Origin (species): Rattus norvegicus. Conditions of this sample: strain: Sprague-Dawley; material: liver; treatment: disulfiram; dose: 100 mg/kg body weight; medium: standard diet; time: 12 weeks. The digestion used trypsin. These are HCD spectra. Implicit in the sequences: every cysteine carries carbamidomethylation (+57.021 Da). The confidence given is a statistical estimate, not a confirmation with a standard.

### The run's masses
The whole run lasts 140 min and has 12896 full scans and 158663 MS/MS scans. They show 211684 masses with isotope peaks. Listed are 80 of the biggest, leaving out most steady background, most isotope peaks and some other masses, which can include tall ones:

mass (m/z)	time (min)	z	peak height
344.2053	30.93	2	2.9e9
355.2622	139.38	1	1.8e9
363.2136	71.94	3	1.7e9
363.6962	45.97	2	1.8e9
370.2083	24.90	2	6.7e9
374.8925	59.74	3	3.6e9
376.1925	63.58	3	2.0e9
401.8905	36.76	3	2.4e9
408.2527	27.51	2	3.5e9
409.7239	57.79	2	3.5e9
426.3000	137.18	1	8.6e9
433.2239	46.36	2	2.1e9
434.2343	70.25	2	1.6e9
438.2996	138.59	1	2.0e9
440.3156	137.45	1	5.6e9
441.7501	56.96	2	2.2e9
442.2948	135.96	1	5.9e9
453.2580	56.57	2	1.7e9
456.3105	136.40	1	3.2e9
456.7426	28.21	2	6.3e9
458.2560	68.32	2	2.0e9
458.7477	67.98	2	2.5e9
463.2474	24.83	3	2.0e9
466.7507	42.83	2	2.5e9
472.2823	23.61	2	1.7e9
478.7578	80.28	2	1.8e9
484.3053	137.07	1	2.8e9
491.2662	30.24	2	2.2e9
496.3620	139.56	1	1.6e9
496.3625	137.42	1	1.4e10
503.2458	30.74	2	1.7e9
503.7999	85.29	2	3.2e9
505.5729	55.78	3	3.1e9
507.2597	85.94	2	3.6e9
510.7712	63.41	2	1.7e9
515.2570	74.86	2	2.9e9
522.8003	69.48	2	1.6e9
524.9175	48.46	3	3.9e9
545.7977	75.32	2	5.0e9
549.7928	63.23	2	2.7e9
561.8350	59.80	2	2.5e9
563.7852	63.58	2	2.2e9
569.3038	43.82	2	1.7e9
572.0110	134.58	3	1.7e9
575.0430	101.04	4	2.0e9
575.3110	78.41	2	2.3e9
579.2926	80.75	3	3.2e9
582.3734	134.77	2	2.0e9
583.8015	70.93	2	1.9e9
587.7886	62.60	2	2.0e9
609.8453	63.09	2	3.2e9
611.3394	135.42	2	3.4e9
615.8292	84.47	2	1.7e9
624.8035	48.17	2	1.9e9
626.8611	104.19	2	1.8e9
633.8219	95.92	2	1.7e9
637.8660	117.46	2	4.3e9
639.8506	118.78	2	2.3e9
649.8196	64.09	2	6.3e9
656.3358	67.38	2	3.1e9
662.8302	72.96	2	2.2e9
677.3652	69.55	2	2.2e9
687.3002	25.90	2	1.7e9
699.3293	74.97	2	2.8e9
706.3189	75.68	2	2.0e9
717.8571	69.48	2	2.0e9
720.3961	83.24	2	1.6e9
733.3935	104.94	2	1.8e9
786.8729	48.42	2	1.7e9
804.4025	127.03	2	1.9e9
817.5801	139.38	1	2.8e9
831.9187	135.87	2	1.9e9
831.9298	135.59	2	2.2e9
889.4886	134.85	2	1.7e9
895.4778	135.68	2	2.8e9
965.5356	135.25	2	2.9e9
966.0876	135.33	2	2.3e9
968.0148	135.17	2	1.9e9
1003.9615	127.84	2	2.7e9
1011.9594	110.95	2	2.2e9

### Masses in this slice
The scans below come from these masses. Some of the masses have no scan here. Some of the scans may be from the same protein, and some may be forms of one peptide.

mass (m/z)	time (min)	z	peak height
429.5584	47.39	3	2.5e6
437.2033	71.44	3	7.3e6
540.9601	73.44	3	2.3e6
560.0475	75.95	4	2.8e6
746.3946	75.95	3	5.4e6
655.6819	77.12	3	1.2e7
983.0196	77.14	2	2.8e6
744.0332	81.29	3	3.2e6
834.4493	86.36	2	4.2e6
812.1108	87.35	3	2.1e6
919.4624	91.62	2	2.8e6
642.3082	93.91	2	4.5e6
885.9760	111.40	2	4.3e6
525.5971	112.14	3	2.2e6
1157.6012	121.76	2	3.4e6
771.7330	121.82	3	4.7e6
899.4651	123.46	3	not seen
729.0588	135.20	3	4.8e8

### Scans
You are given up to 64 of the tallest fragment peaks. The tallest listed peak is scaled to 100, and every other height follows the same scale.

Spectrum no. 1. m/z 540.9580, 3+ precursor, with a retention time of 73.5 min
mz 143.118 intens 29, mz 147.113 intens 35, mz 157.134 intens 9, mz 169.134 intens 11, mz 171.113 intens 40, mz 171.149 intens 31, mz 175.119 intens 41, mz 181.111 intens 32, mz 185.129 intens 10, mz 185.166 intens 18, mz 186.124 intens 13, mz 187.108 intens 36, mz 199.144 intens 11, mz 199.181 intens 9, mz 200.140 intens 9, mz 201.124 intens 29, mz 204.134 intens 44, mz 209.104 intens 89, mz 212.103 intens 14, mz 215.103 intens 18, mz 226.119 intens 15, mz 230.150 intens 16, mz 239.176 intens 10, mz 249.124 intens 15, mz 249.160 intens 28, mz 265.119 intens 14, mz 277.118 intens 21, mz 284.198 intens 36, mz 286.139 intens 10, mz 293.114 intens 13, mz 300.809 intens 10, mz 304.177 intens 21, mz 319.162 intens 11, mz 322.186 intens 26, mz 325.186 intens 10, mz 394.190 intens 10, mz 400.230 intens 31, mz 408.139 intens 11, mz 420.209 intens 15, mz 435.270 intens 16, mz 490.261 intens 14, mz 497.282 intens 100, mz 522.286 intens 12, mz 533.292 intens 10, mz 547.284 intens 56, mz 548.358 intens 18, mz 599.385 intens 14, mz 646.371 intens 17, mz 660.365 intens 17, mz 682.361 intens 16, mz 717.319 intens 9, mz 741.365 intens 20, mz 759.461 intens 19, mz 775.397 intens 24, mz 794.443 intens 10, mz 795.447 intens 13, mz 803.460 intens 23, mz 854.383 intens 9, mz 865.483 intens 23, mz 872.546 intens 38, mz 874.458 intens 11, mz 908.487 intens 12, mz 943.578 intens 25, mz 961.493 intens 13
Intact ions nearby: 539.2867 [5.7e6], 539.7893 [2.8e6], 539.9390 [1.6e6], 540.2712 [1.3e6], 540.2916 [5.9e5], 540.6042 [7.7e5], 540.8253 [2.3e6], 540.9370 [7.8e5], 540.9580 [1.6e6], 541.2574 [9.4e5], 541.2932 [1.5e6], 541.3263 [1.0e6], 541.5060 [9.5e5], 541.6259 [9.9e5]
Proposed sequence: TKP[+15.9949]YIQVDIGGGQTK
Estimated confidence: tentative
Alternatives: nothing close
Protein: Endoplasmic reticulum chaperone BiP (Hspa5, P06761), if the peptide is right
Annotated peaks:
  147.113 y1
  230.150 b2
  325.186 b3-H2O
  490.261 y5
  547.284 y6
  660.365 y7
  775.397 y8
  874.458 y9
  961.493 b8

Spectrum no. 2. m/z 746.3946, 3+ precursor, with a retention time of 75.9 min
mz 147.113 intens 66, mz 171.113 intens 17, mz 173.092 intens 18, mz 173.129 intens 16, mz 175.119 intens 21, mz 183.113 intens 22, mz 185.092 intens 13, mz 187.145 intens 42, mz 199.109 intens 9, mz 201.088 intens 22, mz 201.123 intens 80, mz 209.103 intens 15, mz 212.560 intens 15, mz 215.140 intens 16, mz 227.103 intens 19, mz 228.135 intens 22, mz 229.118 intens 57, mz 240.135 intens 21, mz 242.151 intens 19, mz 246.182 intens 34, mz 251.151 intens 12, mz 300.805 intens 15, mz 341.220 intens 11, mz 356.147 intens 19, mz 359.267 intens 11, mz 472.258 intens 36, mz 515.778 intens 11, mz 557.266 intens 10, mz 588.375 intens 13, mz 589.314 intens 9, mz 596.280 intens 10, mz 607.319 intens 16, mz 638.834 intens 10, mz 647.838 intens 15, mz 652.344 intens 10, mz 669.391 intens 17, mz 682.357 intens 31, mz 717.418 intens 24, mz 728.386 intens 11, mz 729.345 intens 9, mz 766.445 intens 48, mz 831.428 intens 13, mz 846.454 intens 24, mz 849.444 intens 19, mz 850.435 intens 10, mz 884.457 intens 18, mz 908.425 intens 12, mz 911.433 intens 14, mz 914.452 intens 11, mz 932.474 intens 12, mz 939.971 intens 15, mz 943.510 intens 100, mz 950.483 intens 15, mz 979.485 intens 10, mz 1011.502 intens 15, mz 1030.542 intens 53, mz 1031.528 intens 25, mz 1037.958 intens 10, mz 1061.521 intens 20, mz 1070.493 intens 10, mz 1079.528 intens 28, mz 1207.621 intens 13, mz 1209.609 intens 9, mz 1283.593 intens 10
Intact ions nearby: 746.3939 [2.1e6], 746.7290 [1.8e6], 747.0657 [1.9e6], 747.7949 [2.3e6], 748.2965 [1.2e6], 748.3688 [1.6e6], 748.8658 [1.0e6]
Proposed sequence: EVLQHLETEKSPEESAALVK
Estimated confidence: confident
Alternatives: nothing close
Protein: Geranylgeranyl transferase type-2 subunit alpha (Rabggta, Q08602)
Annotated peaks:
  147.113 y1
  185.092 int(SP)
  199.109 int(PE-CO)
  201.123 a2
  227.103 int(PE)
  229.118 b2
  242.151 int(LQ)
  246.182 y2
  251.151 int(HL)
  341.220 int(VLQ)
  356.147 int(PEE)
  359.267 y3
  472.258 y9^2+
  515.778 y10^2+
  588.375 y6
  589.314 b5-H2O
  607.319 b5
  638.834 b11-H2O^2+
  647.838 b11^2+
  717.418 y7
  831.428 b7-H2O
  846.454 y8
  849.444 b7
  884.457 y16^2+
  932.474 b8-H2O
  939.971 b17^2+
  943.510 y9
  950.483 b8
  1030.542 y10
  1061.521 b9-H2O
  1079.528 b9
  1207.621 b10

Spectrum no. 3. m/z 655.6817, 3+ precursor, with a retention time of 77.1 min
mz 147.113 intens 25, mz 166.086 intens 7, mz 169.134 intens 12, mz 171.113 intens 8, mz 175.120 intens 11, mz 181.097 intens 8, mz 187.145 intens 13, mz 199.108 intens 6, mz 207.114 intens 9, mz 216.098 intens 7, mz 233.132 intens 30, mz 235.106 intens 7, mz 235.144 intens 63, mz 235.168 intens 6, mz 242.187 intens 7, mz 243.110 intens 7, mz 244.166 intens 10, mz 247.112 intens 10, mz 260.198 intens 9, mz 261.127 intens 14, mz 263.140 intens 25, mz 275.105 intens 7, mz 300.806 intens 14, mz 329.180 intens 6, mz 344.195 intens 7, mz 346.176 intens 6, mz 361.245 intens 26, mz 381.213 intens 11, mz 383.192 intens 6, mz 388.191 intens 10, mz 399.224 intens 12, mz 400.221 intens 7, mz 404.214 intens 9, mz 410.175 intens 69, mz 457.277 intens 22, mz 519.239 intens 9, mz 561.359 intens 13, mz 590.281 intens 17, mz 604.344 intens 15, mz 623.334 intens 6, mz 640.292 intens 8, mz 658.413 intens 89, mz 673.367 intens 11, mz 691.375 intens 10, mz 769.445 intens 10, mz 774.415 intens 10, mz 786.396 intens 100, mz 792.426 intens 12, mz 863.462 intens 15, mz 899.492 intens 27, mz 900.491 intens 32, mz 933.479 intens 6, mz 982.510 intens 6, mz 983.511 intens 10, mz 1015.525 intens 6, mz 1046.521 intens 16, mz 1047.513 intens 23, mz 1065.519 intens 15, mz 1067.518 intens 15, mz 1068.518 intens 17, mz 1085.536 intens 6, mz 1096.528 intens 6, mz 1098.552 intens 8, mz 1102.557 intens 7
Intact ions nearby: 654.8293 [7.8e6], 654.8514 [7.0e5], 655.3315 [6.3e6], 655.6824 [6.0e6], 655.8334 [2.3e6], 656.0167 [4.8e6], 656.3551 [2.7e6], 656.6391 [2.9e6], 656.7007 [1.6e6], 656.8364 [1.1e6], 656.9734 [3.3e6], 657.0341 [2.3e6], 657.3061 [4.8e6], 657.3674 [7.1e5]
Proposed sequence: KSQIFSTASDNQPTVTIK
Estimated confidence: confident
Alternatives: nothing close
Protein: Endoplasmic reticulum chaperone BiP (Hspa5, P06761)
Annotated peaks:
  147.113 y1
  199.108 b2-NH3
  242.187 y2-H2O
  260.198 y2
  329.180 int(SQI)
  344.195 b3
  361.245 y3
  399.224 int(PTVT)
  457.277 b4
  561.359 y5
  590.281 b11^2+
  604.344 b5
  658.413 y6
  673.367 b6-H2O
  691.375 b6
  769.445 y7-NH3
  774.415 b7-H2O
  792.426 b7
  863.462 b8
  933.479 b9-NH3
  1047.513 b10-H2O
  1065.519 b10
  1085.536 y10-NH3
Likely co-fragmented peptide: YVM[+15.9949]LPVADQEK (2+), giving b2 263.140, y3 404.214, b3 410.175, y4 519.239, y7 786.396, y9 1046.521

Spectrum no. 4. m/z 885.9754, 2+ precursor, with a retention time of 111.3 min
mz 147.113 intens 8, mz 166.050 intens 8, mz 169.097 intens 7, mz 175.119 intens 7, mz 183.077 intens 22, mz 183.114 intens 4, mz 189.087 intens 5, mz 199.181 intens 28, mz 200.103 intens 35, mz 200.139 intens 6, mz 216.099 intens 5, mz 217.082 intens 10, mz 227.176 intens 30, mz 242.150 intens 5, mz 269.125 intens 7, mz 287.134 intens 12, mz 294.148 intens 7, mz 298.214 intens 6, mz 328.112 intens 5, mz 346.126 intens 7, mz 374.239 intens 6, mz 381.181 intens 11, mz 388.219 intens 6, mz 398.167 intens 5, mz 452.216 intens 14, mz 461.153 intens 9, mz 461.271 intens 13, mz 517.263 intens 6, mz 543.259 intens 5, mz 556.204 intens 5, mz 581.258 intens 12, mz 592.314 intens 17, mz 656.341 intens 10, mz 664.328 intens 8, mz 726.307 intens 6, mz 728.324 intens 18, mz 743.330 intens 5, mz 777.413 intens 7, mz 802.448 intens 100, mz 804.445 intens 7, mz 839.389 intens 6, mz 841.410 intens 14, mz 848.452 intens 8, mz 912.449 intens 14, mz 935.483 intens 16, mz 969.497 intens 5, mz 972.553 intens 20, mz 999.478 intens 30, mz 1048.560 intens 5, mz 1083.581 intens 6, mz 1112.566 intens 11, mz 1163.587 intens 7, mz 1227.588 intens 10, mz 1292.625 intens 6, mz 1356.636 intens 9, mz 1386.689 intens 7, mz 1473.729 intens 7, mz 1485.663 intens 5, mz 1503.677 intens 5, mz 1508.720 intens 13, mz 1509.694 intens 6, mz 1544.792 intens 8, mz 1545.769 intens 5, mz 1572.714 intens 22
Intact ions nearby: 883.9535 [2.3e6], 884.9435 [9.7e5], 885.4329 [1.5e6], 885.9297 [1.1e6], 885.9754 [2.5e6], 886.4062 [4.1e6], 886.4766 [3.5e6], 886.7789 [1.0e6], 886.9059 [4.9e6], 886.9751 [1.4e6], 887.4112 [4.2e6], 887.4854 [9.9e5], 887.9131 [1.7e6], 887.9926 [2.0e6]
Proposed sequence: ILASGDNQGIPIMSNIK
Estimated confidence: confident
Alternatives: nothing close
Protein: Phosphatidylcholine-sterol acyltransferase (Lcat, P18424)
Annotated peaks:
  147.113 y1
  199.181 a2
  216.099 int(ASG)
  227.176 b2
  298.214 b3
  374.239 y3
  461.271 y4
  543.259 int(PIMSN)
  592.314 y5
  656.341 y12-H2O^2+
  802.448 y7
  839.389 b9-NH3
  969.497 b10
  972.553 y9
  1083.581 y10-NH3
  1386.689 y13
  1473.729 y14
  1544.792 y15
Likely co-fragmented peptide: AQSEEDLSALFEASM[+15.9949]K (2+), giving b2 200.103, b3 287.134, y2 294.148, y3 381.181, y4 452.216, y5 581.258, y6 728.324, y7 841.410, y8 912.449, y9 999.478, y10 1112.566, y11 1227.588, y12 1356.636, y14 1572.714

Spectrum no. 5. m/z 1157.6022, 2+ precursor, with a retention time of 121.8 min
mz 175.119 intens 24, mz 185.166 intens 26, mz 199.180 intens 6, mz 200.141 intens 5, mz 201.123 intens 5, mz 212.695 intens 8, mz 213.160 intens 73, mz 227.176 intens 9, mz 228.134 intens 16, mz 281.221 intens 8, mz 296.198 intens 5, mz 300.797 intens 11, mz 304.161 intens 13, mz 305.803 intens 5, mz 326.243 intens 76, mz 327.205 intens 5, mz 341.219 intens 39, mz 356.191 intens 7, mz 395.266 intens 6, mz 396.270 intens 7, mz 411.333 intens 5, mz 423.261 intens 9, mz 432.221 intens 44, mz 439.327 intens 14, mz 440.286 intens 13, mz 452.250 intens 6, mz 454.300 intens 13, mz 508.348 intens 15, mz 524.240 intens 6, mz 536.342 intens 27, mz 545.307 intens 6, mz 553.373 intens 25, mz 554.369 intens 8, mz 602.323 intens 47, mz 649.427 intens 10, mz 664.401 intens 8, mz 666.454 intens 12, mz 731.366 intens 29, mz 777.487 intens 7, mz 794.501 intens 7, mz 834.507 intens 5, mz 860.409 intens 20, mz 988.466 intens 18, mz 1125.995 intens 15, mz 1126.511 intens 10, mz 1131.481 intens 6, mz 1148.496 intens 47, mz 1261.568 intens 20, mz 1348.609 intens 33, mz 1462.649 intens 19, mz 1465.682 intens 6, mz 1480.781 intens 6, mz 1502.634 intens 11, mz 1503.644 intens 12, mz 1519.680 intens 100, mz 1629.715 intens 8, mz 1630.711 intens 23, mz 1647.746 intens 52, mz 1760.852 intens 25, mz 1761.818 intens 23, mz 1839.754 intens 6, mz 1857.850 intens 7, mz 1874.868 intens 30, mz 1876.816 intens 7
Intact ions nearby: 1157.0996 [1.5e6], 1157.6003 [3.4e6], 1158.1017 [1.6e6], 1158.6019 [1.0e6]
Proposed sequence: LVLLNLQGNSLCQEEGIQER isolated at M+1
Estimated confidence: confident
Alternatives: nothing close
Protein: Geranylgeranyl transferase type-2 subunit alpha (Rabggta, Q08602)
Annotated peaks:
  175.119 y1
  185.166 a2
  199.180 int(LL-CO)
  200.141 int(LN-CO)
  201.123 int(SL)
  213.160 b2
  227.176 int(LL)
  228.134 int(LN)
  304.161 y2
  326.243 b3
  341.219 int(LLN)
  356.191 int(NLQ)
  411.333 a4
  432.221 y3
  439.327 b4
  440.286 int(VLLN)
  454.300 int(LLNL)
  536.342 b5-NH3
  545.307 y4
  553.373 b5
  602.323 y5
  649.427 b6-NH3
  666.454 b6
  731.366 y6
  777.487 b7-NH3
  794.501 b7
  834.507 b8-NH3
  860.409 y7
  988.466 y8
  1131.481 y9-NH3
  1148.496 y9
  1261.568 y10
  1348.609 y11
  1462.649 y12
  1502.634 y13-NH3
  1503.644 y13-NH3 M+1
  1519.680 y13
  1629.715 y14-H2O
  1630.711 y14-NH3
  1647.746 y14
  1857.850 y16-NH3
  1874.868 y16

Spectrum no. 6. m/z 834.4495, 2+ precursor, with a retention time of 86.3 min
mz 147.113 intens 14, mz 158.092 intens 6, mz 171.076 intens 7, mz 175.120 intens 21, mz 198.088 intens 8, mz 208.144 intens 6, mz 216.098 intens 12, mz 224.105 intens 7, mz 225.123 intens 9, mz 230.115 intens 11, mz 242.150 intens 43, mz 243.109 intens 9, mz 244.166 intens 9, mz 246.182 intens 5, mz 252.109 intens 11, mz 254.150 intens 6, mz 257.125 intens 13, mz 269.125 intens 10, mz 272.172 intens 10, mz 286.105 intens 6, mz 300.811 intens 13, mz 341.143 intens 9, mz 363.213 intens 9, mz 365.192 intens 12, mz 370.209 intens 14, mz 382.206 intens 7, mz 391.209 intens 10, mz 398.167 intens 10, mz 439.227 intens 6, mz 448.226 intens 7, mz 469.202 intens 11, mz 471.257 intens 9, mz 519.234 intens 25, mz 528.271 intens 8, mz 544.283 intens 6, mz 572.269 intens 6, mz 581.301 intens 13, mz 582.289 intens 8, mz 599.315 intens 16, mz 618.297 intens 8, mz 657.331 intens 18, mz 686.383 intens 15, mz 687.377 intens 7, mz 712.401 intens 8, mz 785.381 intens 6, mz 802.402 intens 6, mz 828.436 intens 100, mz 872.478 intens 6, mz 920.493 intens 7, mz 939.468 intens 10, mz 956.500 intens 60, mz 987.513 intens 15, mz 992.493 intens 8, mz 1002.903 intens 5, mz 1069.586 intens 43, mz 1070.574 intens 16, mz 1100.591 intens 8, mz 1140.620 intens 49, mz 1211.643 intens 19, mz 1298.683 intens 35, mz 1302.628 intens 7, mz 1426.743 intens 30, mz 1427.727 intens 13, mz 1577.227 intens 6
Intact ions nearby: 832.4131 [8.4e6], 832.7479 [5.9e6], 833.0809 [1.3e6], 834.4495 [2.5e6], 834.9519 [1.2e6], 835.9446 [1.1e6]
Proposed sequence: LQQSAAIQPLVSCPR
Estimated confidence: confident
Alternatives: nothing close
Protein: Geranylgeranyl transferase type-2 subunit alpha (Rabggta, Q08602)
Annotated peaks:
  158.092 y1-NH3
  175.120 y1
  198.088 int(QS-H2O)
  216.098 int(QS)
  225.123 b2-NH3
  230.115 int(SAA)
  242.150 b2
  257.125 int(QQ)
  272.172 y2
  370.209 b3
  439.227 b4-H2O
  519.234 y4
  528.271 b5
  581.301 b6-H2O
  582.289 b6-NH3
  599.315 b6
  618.297 y5
  712.401 b7
  828.436 y7
  920.493 b9-NH3
  939.468 y8-NH3
  956.500 y8
  1069.586 y9
  1140.620 y10
  1211.643 y11
  1298.683 y12
  1426.743 y13

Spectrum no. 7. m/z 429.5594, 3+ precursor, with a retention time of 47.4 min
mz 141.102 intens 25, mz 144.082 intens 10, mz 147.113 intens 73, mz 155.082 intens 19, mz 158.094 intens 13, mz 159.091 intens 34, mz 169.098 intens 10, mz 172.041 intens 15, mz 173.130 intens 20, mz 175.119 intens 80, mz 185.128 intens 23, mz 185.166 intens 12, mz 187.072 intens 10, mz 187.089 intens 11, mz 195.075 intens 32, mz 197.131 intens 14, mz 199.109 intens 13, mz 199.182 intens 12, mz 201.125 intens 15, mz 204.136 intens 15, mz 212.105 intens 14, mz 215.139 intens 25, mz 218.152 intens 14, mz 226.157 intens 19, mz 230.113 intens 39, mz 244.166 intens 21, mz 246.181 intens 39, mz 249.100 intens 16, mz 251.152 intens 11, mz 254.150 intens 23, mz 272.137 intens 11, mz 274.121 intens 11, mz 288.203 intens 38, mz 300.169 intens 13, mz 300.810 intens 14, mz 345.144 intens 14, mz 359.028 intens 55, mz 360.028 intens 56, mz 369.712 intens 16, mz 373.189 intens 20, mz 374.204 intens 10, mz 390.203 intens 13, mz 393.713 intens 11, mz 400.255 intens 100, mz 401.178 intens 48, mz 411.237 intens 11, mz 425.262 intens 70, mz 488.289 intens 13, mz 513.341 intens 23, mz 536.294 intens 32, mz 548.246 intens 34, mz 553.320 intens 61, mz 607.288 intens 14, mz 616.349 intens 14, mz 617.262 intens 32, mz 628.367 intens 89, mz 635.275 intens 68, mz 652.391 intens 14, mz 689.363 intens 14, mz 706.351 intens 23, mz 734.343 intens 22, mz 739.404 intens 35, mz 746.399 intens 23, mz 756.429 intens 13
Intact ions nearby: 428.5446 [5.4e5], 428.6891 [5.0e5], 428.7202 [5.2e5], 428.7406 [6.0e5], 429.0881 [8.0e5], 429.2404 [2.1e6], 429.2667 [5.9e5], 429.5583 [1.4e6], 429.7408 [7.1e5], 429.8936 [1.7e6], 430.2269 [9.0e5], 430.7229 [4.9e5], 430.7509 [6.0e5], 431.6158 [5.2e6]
Proposed sequence: RDEFSVQHIR
Estimated confidence: confident
Alternatives: nothing close
Protein: Tetratricopeptide repeat protein 19, mitochondrial (Ttc19, D4A6D7)
Annotated peaks:
  158.094 y1-NH3
  175.119 y1
  272.137 b2
  288.203 y2
  401.178 b3
  425.262 y3
  536.294 y4-NH3
  548.246 b4
  553.320 y4
  617.262 b5-H2O
  635.275 b5
  652.391 y5
  706.351 a6
  734.343 b6
Likely co-fragmented peptide: TQDLPGVK (2+), giving y1 147.113, b2 230.113, y2 246.181, y4 400.255, y5 513.341, y6 628.367, y7 756.429

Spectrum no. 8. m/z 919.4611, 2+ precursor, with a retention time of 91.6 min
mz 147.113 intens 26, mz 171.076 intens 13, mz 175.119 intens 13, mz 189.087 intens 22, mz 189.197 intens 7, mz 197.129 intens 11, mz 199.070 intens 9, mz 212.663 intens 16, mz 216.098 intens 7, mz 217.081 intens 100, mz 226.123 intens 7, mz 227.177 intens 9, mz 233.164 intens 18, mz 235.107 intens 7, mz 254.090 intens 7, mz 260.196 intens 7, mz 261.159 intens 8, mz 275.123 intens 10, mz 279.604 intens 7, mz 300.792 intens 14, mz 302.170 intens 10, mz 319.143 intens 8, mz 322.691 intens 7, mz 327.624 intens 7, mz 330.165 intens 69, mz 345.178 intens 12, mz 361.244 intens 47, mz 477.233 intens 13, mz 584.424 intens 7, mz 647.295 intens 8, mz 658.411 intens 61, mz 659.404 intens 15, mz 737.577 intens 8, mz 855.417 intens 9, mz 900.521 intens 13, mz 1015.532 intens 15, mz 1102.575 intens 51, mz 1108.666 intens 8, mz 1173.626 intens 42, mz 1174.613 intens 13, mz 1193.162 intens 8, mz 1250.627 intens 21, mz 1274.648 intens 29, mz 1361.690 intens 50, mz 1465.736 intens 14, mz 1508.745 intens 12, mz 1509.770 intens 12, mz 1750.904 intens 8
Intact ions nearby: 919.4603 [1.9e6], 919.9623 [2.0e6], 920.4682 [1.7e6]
Compared with scan 3, the neutral mass is about 127.12 Da lighter. Shared peaks include scan 3's y1, y2, y3 and y6. Shifted by that mass: that scan's b3 to 217.081 (b2 here), b4 to 330.165 (b3 here), b5 to 477.233 (b4 here).
Proposed sequence: SQ[+0.9840]IFSTASDNQPTVTIK
Estimated confidence: confident
Alternatives: nothing close
Protein: Endoplasmic reticulum chaperone BiP (Hspa5, P06761)
Annotated peaks:
  147.113 y1
  189.087 a2
  199.070 b2-H2O
  217.081 b2
  233.164 int(IF-CO)
  235.107 int(FS)
  260.196 y2
  261.159 int(IF)
  302.170 a3
  330.165 b3
  361.244 y3
  477.233 b4
  647.295 b6-H2O
  658.411 y6
  900.521 y8
  1015.532 y9
  1102.575 y10
  1274.648 y12
  1361.690 y13
  1508.745 y14
  1750.904 y16

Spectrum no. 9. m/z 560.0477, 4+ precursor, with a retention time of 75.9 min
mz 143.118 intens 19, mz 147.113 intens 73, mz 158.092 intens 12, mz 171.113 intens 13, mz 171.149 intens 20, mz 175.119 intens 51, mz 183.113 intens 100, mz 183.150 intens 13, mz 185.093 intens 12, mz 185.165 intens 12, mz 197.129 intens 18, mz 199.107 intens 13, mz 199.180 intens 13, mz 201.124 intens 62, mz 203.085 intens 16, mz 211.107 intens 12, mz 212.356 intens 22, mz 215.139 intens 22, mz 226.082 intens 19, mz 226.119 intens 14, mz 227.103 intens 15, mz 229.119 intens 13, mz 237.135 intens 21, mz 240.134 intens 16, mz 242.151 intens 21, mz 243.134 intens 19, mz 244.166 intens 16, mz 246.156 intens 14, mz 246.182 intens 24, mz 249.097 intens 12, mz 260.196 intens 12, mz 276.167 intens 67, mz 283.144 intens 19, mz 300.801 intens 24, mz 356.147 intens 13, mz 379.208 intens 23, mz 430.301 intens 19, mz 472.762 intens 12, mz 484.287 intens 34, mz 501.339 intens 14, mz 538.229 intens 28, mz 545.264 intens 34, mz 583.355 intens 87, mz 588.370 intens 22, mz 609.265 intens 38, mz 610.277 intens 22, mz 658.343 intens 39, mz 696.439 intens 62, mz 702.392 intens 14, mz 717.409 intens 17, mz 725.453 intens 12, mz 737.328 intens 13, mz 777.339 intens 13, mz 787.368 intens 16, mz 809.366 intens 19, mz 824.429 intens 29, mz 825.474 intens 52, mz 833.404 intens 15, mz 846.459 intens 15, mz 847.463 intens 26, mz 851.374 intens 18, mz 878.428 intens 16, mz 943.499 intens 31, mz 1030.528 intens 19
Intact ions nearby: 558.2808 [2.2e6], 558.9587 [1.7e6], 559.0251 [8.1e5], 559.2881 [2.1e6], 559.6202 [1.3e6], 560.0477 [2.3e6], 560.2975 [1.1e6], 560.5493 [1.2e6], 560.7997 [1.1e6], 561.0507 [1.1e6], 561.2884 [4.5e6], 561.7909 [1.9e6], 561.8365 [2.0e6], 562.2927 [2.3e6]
The same neutral mass as scan 2, in a different charge state and at about the same time. Recurring here: scan 2's b2, y1, y2, y6, y7, y8, y9 and y10.
Proposed sequence: EVLQHLETEKSPEESAALVK
Estimated confidence: confident
Alternatives: nothing close
Protein: Geranylgeranyl transferase type-2 subunit alpha (Rabggta, Q08602)
Annotated peaks:
  147.113 y1
  201.124 a2
  211.107 b2-H2O
  229.119 b2
  246.182 y2
  356.147 int(PEE)
  379.208 int(LQH)
  430.301 y4
  501.339 y5
  588.370 y6
  702.392 b6-H2O
  717.409 y7
  846.459 y8
  943.499 y9
  1030.528 y10
Likely co-fragmented peptide: IRVDVLENQAM[+15.9949]DTR (3+), giving y1 175.119, y2 276.167, b4 484.287, y4 538.229, b5 583.355, y5 609.265, b6 696.439, y6 737.328

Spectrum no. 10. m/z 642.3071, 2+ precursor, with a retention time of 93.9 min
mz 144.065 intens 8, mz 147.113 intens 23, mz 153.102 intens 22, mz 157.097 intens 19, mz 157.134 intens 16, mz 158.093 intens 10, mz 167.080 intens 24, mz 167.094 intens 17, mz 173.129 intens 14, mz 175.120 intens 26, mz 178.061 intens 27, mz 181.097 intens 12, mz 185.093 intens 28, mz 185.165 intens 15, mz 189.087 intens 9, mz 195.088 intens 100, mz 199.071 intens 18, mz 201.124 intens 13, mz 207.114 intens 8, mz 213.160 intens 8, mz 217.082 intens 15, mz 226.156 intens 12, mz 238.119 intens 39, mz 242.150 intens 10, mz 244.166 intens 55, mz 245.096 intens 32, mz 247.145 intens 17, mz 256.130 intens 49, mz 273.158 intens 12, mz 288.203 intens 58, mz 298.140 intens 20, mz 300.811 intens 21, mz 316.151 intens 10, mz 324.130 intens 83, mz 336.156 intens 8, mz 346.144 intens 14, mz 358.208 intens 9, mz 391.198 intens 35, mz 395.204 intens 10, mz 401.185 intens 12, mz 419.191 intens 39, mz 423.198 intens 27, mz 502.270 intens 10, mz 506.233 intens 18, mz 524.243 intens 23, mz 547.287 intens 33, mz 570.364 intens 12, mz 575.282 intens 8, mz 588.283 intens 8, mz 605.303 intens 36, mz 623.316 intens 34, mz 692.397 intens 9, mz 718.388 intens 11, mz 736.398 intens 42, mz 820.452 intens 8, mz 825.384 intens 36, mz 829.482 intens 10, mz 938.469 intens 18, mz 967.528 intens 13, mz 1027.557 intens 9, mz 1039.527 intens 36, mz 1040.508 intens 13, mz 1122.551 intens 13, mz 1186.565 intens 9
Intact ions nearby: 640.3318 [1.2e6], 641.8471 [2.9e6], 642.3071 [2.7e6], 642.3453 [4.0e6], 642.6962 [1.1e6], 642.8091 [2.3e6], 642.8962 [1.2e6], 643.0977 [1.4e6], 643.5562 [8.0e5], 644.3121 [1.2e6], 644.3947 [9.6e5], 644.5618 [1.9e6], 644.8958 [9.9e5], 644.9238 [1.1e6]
Proposed sequence: PM[+15.9949]TLGYW[+15.9949]DIR
Estimated confidence: leaning
Alternatives: nothing close
Protein: Glutathione S-transferase Mu 2 (Gstm2, P08010) (or a close relative), if the peptide is right
Annotated peaks:
  158.093 y1-NH3
  175.120 y1
  181.097 b2-CH4SO
  245.096 b2
  288.203 y2
  346.144 b3
  588.283 y4-NH3
  605.303 y4
  825.384 y6
  938.469 y7
  1039.527 y8
  1186.565 y9

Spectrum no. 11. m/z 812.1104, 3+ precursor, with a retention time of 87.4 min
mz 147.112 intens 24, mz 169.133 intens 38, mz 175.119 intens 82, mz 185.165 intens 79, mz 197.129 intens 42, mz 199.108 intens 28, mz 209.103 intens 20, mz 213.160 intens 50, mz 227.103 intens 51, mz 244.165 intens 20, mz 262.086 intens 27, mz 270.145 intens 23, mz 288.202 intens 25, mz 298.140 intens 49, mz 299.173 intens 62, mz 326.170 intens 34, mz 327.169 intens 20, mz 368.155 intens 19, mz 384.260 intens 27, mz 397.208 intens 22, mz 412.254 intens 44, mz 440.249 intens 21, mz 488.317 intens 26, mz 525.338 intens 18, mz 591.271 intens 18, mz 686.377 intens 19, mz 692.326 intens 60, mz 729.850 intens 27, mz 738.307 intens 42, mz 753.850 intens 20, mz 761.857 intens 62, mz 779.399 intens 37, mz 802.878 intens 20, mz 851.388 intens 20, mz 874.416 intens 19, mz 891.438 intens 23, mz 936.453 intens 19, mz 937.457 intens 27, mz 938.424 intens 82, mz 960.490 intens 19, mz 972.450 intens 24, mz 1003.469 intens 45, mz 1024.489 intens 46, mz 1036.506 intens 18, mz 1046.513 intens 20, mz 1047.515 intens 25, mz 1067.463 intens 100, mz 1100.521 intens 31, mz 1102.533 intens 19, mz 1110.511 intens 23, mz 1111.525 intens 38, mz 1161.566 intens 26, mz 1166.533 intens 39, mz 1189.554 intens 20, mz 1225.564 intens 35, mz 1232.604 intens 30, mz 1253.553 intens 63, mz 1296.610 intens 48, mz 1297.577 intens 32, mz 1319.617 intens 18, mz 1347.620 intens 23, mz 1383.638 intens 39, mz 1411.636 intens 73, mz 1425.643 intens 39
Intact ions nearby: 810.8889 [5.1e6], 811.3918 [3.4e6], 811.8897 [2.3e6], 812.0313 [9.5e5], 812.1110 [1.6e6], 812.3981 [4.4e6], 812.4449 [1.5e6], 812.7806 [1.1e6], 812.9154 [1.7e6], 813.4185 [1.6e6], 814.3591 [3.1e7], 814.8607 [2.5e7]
Proposed sequence: IANLLKPDKEIVQDGDHM[+15.9949]IIR
Estimated confidence: fairly confident
Alternatives: nothing close
Protein: Retinol-binding protein 1 (Rbp1, P02696)
Annotated peaks:
  175.119 y1
  288.202 y2
  299.173 b3
  384.260 y3-NH3
  412.254 b4
  525.338 b5
  891.438 y15^2+
  972.450 y8
  1100.521 y9
Likely co-fragmented peptide: VPEANSSWM[+15.9949]DTVIR (2+), giving b2 197.129, b3 326.170, b4 397.208, y4 488.317, y7 936.453

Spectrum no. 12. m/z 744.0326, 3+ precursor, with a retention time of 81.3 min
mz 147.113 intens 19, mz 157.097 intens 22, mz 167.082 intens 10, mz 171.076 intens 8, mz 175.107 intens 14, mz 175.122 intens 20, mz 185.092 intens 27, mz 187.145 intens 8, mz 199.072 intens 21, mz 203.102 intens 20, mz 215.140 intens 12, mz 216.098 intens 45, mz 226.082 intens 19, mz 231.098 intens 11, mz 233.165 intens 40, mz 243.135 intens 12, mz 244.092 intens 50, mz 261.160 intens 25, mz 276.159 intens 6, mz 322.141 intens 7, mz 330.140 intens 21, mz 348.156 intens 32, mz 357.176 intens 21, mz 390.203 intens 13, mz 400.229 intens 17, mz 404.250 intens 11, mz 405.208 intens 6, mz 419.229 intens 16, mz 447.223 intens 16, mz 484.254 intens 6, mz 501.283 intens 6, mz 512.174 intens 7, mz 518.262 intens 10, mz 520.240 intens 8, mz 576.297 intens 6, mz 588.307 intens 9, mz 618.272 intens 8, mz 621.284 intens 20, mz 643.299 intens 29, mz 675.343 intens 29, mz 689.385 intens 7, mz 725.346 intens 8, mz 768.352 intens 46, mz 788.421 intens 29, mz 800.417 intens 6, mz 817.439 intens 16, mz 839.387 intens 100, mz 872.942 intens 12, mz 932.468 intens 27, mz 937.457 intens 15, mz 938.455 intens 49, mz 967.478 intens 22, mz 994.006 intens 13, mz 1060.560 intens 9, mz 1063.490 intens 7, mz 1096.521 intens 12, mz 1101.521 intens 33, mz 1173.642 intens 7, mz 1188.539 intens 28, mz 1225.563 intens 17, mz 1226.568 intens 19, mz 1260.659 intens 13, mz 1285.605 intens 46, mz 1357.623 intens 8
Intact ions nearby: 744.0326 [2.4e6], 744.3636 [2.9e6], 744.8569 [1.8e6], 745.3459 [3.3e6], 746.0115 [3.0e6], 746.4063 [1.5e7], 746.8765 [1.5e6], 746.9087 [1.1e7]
Proposed sequence: NELESYAYSLKN[+0.9840]QIGDKEK
Estimated confidence: confident
Alternatives: nothing close
Protein: Endoplasmic reticulum chaperone BiP (Hspa5, P06761)
Annotated peaks:
  147.113 y1
  216.098 a2
  226.082 b2-H2O
  244.092 b2
  276.159 y2
  322.141 int(SYA)
  357.176 b3
  404.250 y3
  576.297 y5
  689.385 y6
  800.417 y7-NH3
  817.439 y7
  872.942 y15^2+
  932.468 y8
  937.457 y16^2+
  994.006 y17^2+
  1060.560 y9
  1173.642 y10

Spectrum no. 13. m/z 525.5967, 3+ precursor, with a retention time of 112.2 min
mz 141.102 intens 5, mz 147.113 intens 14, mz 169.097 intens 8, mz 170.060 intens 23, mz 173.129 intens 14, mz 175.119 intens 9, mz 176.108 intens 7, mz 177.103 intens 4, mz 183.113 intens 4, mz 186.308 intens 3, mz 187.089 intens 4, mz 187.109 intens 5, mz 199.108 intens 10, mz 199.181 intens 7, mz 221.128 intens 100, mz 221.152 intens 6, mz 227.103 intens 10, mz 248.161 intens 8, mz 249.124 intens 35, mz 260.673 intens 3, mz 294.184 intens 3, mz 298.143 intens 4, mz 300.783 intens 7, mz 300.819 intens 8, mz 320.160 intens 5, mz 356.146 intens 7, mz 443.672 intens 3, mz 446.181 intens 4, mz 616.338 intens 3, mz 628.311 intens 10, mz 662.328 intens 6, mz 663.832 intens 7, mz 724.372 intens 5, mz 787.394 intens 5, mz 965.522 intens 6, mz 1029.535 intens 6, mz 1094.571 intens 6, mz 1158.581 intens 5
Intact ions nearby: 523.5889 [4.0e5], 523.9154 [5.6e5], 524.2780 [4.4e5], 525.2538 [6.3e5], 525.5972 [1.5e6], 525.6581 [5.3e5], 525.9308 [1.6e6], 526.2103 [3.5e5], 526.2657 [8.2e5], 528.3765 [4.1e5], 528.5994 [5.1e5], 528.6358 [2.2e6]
Proposed sequence: TFAPEEISAM[+15.9949]VLTK + a sodium ion in place of a proton (+21.982 Da) (site open)
Estimated confidence: tentative
Alternatives: nothing close
Protein: Endoplasmic reticulum chaperone BiP (Hspa5, P06761), if the peptide is right
Annotated peaks:
  141.102 int(AP-CO)
  147.113 y1
  169.097 int(AP)
  199.108 int(PE-CO)
  221.128 a2
  227.103 int(PE)
  248.161 y2
  249.124 b2
  298.143 int(APE)
  320.160 b3
  628.311 y11^2+
  663.832 y12^2+
  1029.535 y9
  1094.571 y10-CH4SO
  1158.581 y10

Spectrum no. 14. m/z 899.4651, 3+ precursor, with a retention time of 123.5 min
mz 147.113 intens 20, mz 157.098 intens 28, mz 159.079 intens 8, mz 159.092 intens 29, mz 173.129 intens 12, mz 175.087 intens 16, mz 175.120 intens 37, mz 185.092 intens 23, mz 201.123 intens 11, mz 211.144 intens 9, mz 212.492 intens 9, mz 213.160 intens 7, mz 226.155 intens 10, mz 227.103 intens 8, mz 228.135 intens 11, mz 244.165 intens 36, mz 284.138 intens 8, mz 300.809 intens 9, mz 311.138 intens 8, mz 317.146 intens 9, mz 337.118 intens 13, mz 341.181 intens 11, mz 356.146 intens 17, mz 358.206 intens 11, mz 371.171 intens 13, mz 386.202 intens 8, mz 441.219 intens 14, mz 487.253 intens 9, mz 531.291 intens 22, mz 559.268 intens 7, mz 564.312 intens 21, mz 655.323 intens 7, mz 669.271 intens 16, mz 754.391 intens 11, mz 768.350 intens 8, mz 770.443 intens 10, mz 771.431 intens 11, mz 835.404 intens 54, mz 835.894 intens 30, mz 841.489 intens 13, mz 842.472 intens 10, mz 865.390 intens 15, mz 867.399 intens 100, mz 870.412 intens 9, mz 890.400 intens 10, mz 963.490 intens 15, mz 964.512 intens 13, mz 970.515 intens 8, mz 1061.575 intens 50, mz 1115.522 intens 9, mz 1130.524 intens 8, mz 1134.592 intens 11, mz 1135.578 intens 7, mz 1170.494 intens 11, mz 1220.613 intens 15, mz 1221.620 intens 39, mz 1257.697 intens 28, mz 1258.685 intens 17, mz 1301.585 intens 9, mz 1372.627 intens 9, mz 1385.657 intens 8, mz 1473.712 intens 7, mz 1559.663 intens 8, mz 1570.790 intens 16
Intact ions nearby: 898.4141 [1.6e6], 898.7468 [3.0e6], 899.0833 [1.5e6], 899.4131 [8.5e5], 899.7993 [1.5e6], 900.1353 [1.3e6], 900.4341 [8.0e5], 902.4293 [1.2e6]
Proposed sequence: TTNLELVPEEPSEPVPPLVVDHER
Estimated confidence: fairly confident
Alternatives: nothing close
Protein: ATPase family, AAA domain containing 2B (Atad2b, A0A0G2JX30)
Annotated peaks:
  175.120 y1
  185.092 b2-H2O
  317.146 b3
  356.146 int(PEE)
  441.219 y3
  531.291 y9^2+
  559.268 b5
  655.323 y5
  669.271 int(PEEPSE)
  754.391 y6
  771.431 b7
  963.490 y17^2+
  964.512 y8
  1061.575 y9
  1257.697 y11
Likely co-fragmented peptide: SPWSM[+15.9949]DENLM[+15.9949]HISYEAGILENPK (3+), giving y1 147.113, y2 244.165, b3 371.171, y4 487.253, y7 770.443, y9 970.515, y11 1220.613

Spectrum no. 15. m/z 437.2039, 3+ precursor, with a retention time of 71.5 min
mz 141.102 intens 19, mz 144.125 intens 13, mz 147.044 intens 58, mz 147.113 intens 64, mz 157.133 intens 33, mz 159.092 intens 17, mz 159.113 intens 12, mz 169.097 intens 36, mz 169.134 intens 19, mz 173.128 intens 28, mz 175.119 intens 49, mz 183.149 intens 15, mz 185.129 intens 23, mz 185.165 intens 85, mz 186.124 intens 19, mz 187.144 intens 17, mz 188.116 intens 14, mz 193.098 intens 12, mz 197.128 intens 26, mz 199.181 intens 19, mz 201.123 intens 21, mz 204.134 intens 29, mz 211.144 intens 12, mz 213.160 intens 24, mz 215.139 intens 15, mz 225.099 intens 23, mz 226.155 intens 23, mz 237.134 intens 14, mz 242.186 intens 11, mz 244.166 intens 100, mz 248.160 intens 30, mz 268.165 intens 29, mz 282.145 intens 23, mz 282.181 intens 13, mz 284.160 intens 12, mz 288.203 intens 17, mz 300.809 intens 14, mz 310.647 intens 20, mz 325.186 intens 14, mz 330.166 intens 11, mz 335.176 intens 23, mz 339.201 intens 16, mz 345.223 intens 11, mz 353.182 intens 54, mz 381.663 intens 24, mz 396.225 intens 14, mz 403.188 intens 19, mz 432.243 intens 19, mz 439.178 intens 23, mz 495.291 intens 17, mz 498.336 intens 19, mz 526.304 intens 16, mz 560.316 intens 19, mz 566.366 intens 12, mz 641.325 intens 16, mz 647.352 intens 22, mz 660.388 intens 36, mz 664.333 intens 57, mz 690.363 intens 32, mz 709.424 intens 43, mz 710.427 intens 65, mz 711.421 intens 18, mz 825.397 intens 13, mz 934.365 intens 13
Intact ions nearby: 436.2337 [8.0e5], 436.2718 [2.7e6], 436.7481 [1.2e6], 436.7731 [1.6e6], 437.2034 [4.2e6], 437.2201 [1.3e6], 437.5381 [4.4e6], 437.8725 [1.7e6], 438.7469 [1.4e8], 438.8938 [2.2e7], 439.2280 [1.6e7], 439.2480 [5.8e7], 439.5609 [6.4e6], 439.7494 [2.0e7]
Proposed sequence: no peptide assigned

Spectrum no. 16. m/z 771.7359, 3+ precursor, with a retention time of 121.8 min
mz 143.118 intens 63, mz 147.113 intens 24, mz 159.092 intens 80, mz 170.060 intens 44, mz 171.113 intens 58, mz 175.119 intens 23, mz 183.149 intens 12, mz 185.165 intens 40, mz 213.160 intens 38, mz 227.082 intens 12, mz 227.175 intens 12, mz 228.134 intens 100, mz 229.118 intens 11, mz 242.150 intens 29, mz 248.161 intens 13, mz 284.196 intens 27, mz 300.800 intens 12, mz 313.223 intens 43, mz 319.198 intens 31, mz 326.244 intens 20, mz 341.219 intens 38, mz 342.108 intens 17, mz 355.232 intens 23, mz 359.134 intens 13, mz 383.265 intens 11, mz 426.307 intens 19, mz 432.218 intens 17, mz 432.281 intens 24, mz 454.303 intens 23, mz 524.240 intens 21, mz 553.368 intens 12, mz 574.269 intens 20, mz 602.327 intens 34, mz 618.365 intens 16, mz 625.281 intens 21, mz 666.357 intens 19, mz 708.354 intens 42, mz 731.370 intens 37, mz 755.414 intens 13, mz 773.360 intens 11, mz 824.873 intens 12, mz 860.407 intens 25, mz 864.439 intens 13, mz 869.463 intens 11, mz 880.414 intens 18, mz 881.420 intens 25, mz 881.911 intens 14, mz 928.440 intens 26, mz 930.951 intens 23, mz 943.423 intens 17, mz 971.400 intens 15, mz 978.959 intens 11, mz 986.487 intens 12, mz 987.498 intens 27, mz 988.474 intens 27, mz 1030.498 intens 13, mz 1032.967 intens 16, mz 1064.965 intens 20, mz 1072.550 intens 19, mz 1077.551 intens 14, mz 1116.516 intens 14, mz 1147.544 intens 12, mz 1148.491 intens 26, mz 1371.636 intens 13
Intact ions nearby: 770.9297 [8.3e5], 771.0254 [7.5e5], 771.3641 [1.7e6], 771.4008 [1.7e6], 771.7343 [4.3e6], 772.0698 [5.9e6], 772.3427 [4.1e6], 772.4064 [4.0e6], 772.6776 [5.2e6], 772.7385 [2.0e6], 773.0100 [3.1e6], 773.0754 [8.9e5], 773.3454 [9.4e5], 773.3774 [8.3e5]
Proposed sequence: LVLLNLQGNSLCQEEGIQER
Estimated confidence: confident
Alternatives: nothing close
Protein: Geranylgeranyl transferase type-2 subunit alpha (Rabggta, Q08602)
Annotated peaks:
  175.119 y1
  185.165 a2
  213.160 b2
  326.244 b3
  432.218 y3
  553.368 b5
  602.327 y5
  731.370 y6
  860.407 y7
  988.474 y8
  1148.491 y9
Likely co-fragmented peptide: VAGLLVLNYSHDYNHWLATK (3+), giving y1 147.113, b2 171.113, b3 228.134, y2 248.161, y3 319.198, b4 341.219, y4 432.281, b5 454.303, y5 618.365, y7 869.463

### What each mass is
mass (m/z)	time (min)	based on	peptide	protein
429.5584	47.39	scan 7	RDEFSVQHIR	Ttc19
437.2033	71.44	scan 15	unknown	-
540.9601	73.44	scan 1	TKP[+15.9949]YIQVDIGGGQTK (only a guess)	Hspa5, if the peptide is right
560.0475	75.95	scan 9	EVLQHLETEKSPEESAALVK	Rabggta
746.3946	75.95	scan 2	EVLQHLETEKSPEESAALVK	Rabggta
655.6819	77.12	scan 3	KSQIFSTASDNQPTVTIK	Hspa5
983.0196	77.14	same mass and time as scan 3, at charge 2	KSQIFSTASDNQPTVTIK	Hspa5
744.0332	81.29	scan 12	NELESYAYSLKN[+0.9840]QIGDKEK	Hspa5
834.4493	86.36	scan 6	LQQSAAIQPLVSCPR	Rabggta
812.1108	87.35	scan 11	IANLLKPDKEIVQDGDHM[+15.9949]IIR	Rbp1
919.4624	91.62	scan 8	SQ[+0.9840]IFSTASDNQPTVTIK	Hspa5
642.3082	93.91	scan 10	PM[+15.9949]TLGYW[+15.9949]DIR (uncertain)	Gstm2 (or a close relative), if the peptide is right
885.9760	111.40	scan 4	ILASGDNQGIPIMSNIK	Lcat
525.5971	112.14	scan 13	TFAPEEISAM[+15.9949]VLTK with a sodium ion in place of a proton (+21.982 Da); the site is not settled (only a guess)	Hspa5, if the peptide is right
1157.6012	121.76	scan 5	LVLLNLQGNSLCQEEGIQER isolated at M+1	Rabggta
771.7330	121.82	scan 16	LVLLNLQGNSLCQEEGIQER	Rabggta
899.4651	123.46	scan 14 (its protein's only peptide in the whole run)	TTNLELVPEEPSEPVPPLVVDHER	Atad2b (rests on one peptide)
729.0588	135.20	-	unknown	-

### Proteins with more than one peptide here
- Scans 2, 5, 6, 9 and 16: 3 peptides of Geranylgeranyl transferase type-2 subunit alpha (Rabggta, Q08602). These scans cover residues 71-90 and 520-554 of its 567 residues.
- Scans 3, 8 and 12: 3 peptides of Endoplasmic reticulum chaperone BiP (Hspa5, P06761). These scans cover residues 447-464 and 563-581 of its 654 residues. Scans 1 and 13 may belong here too.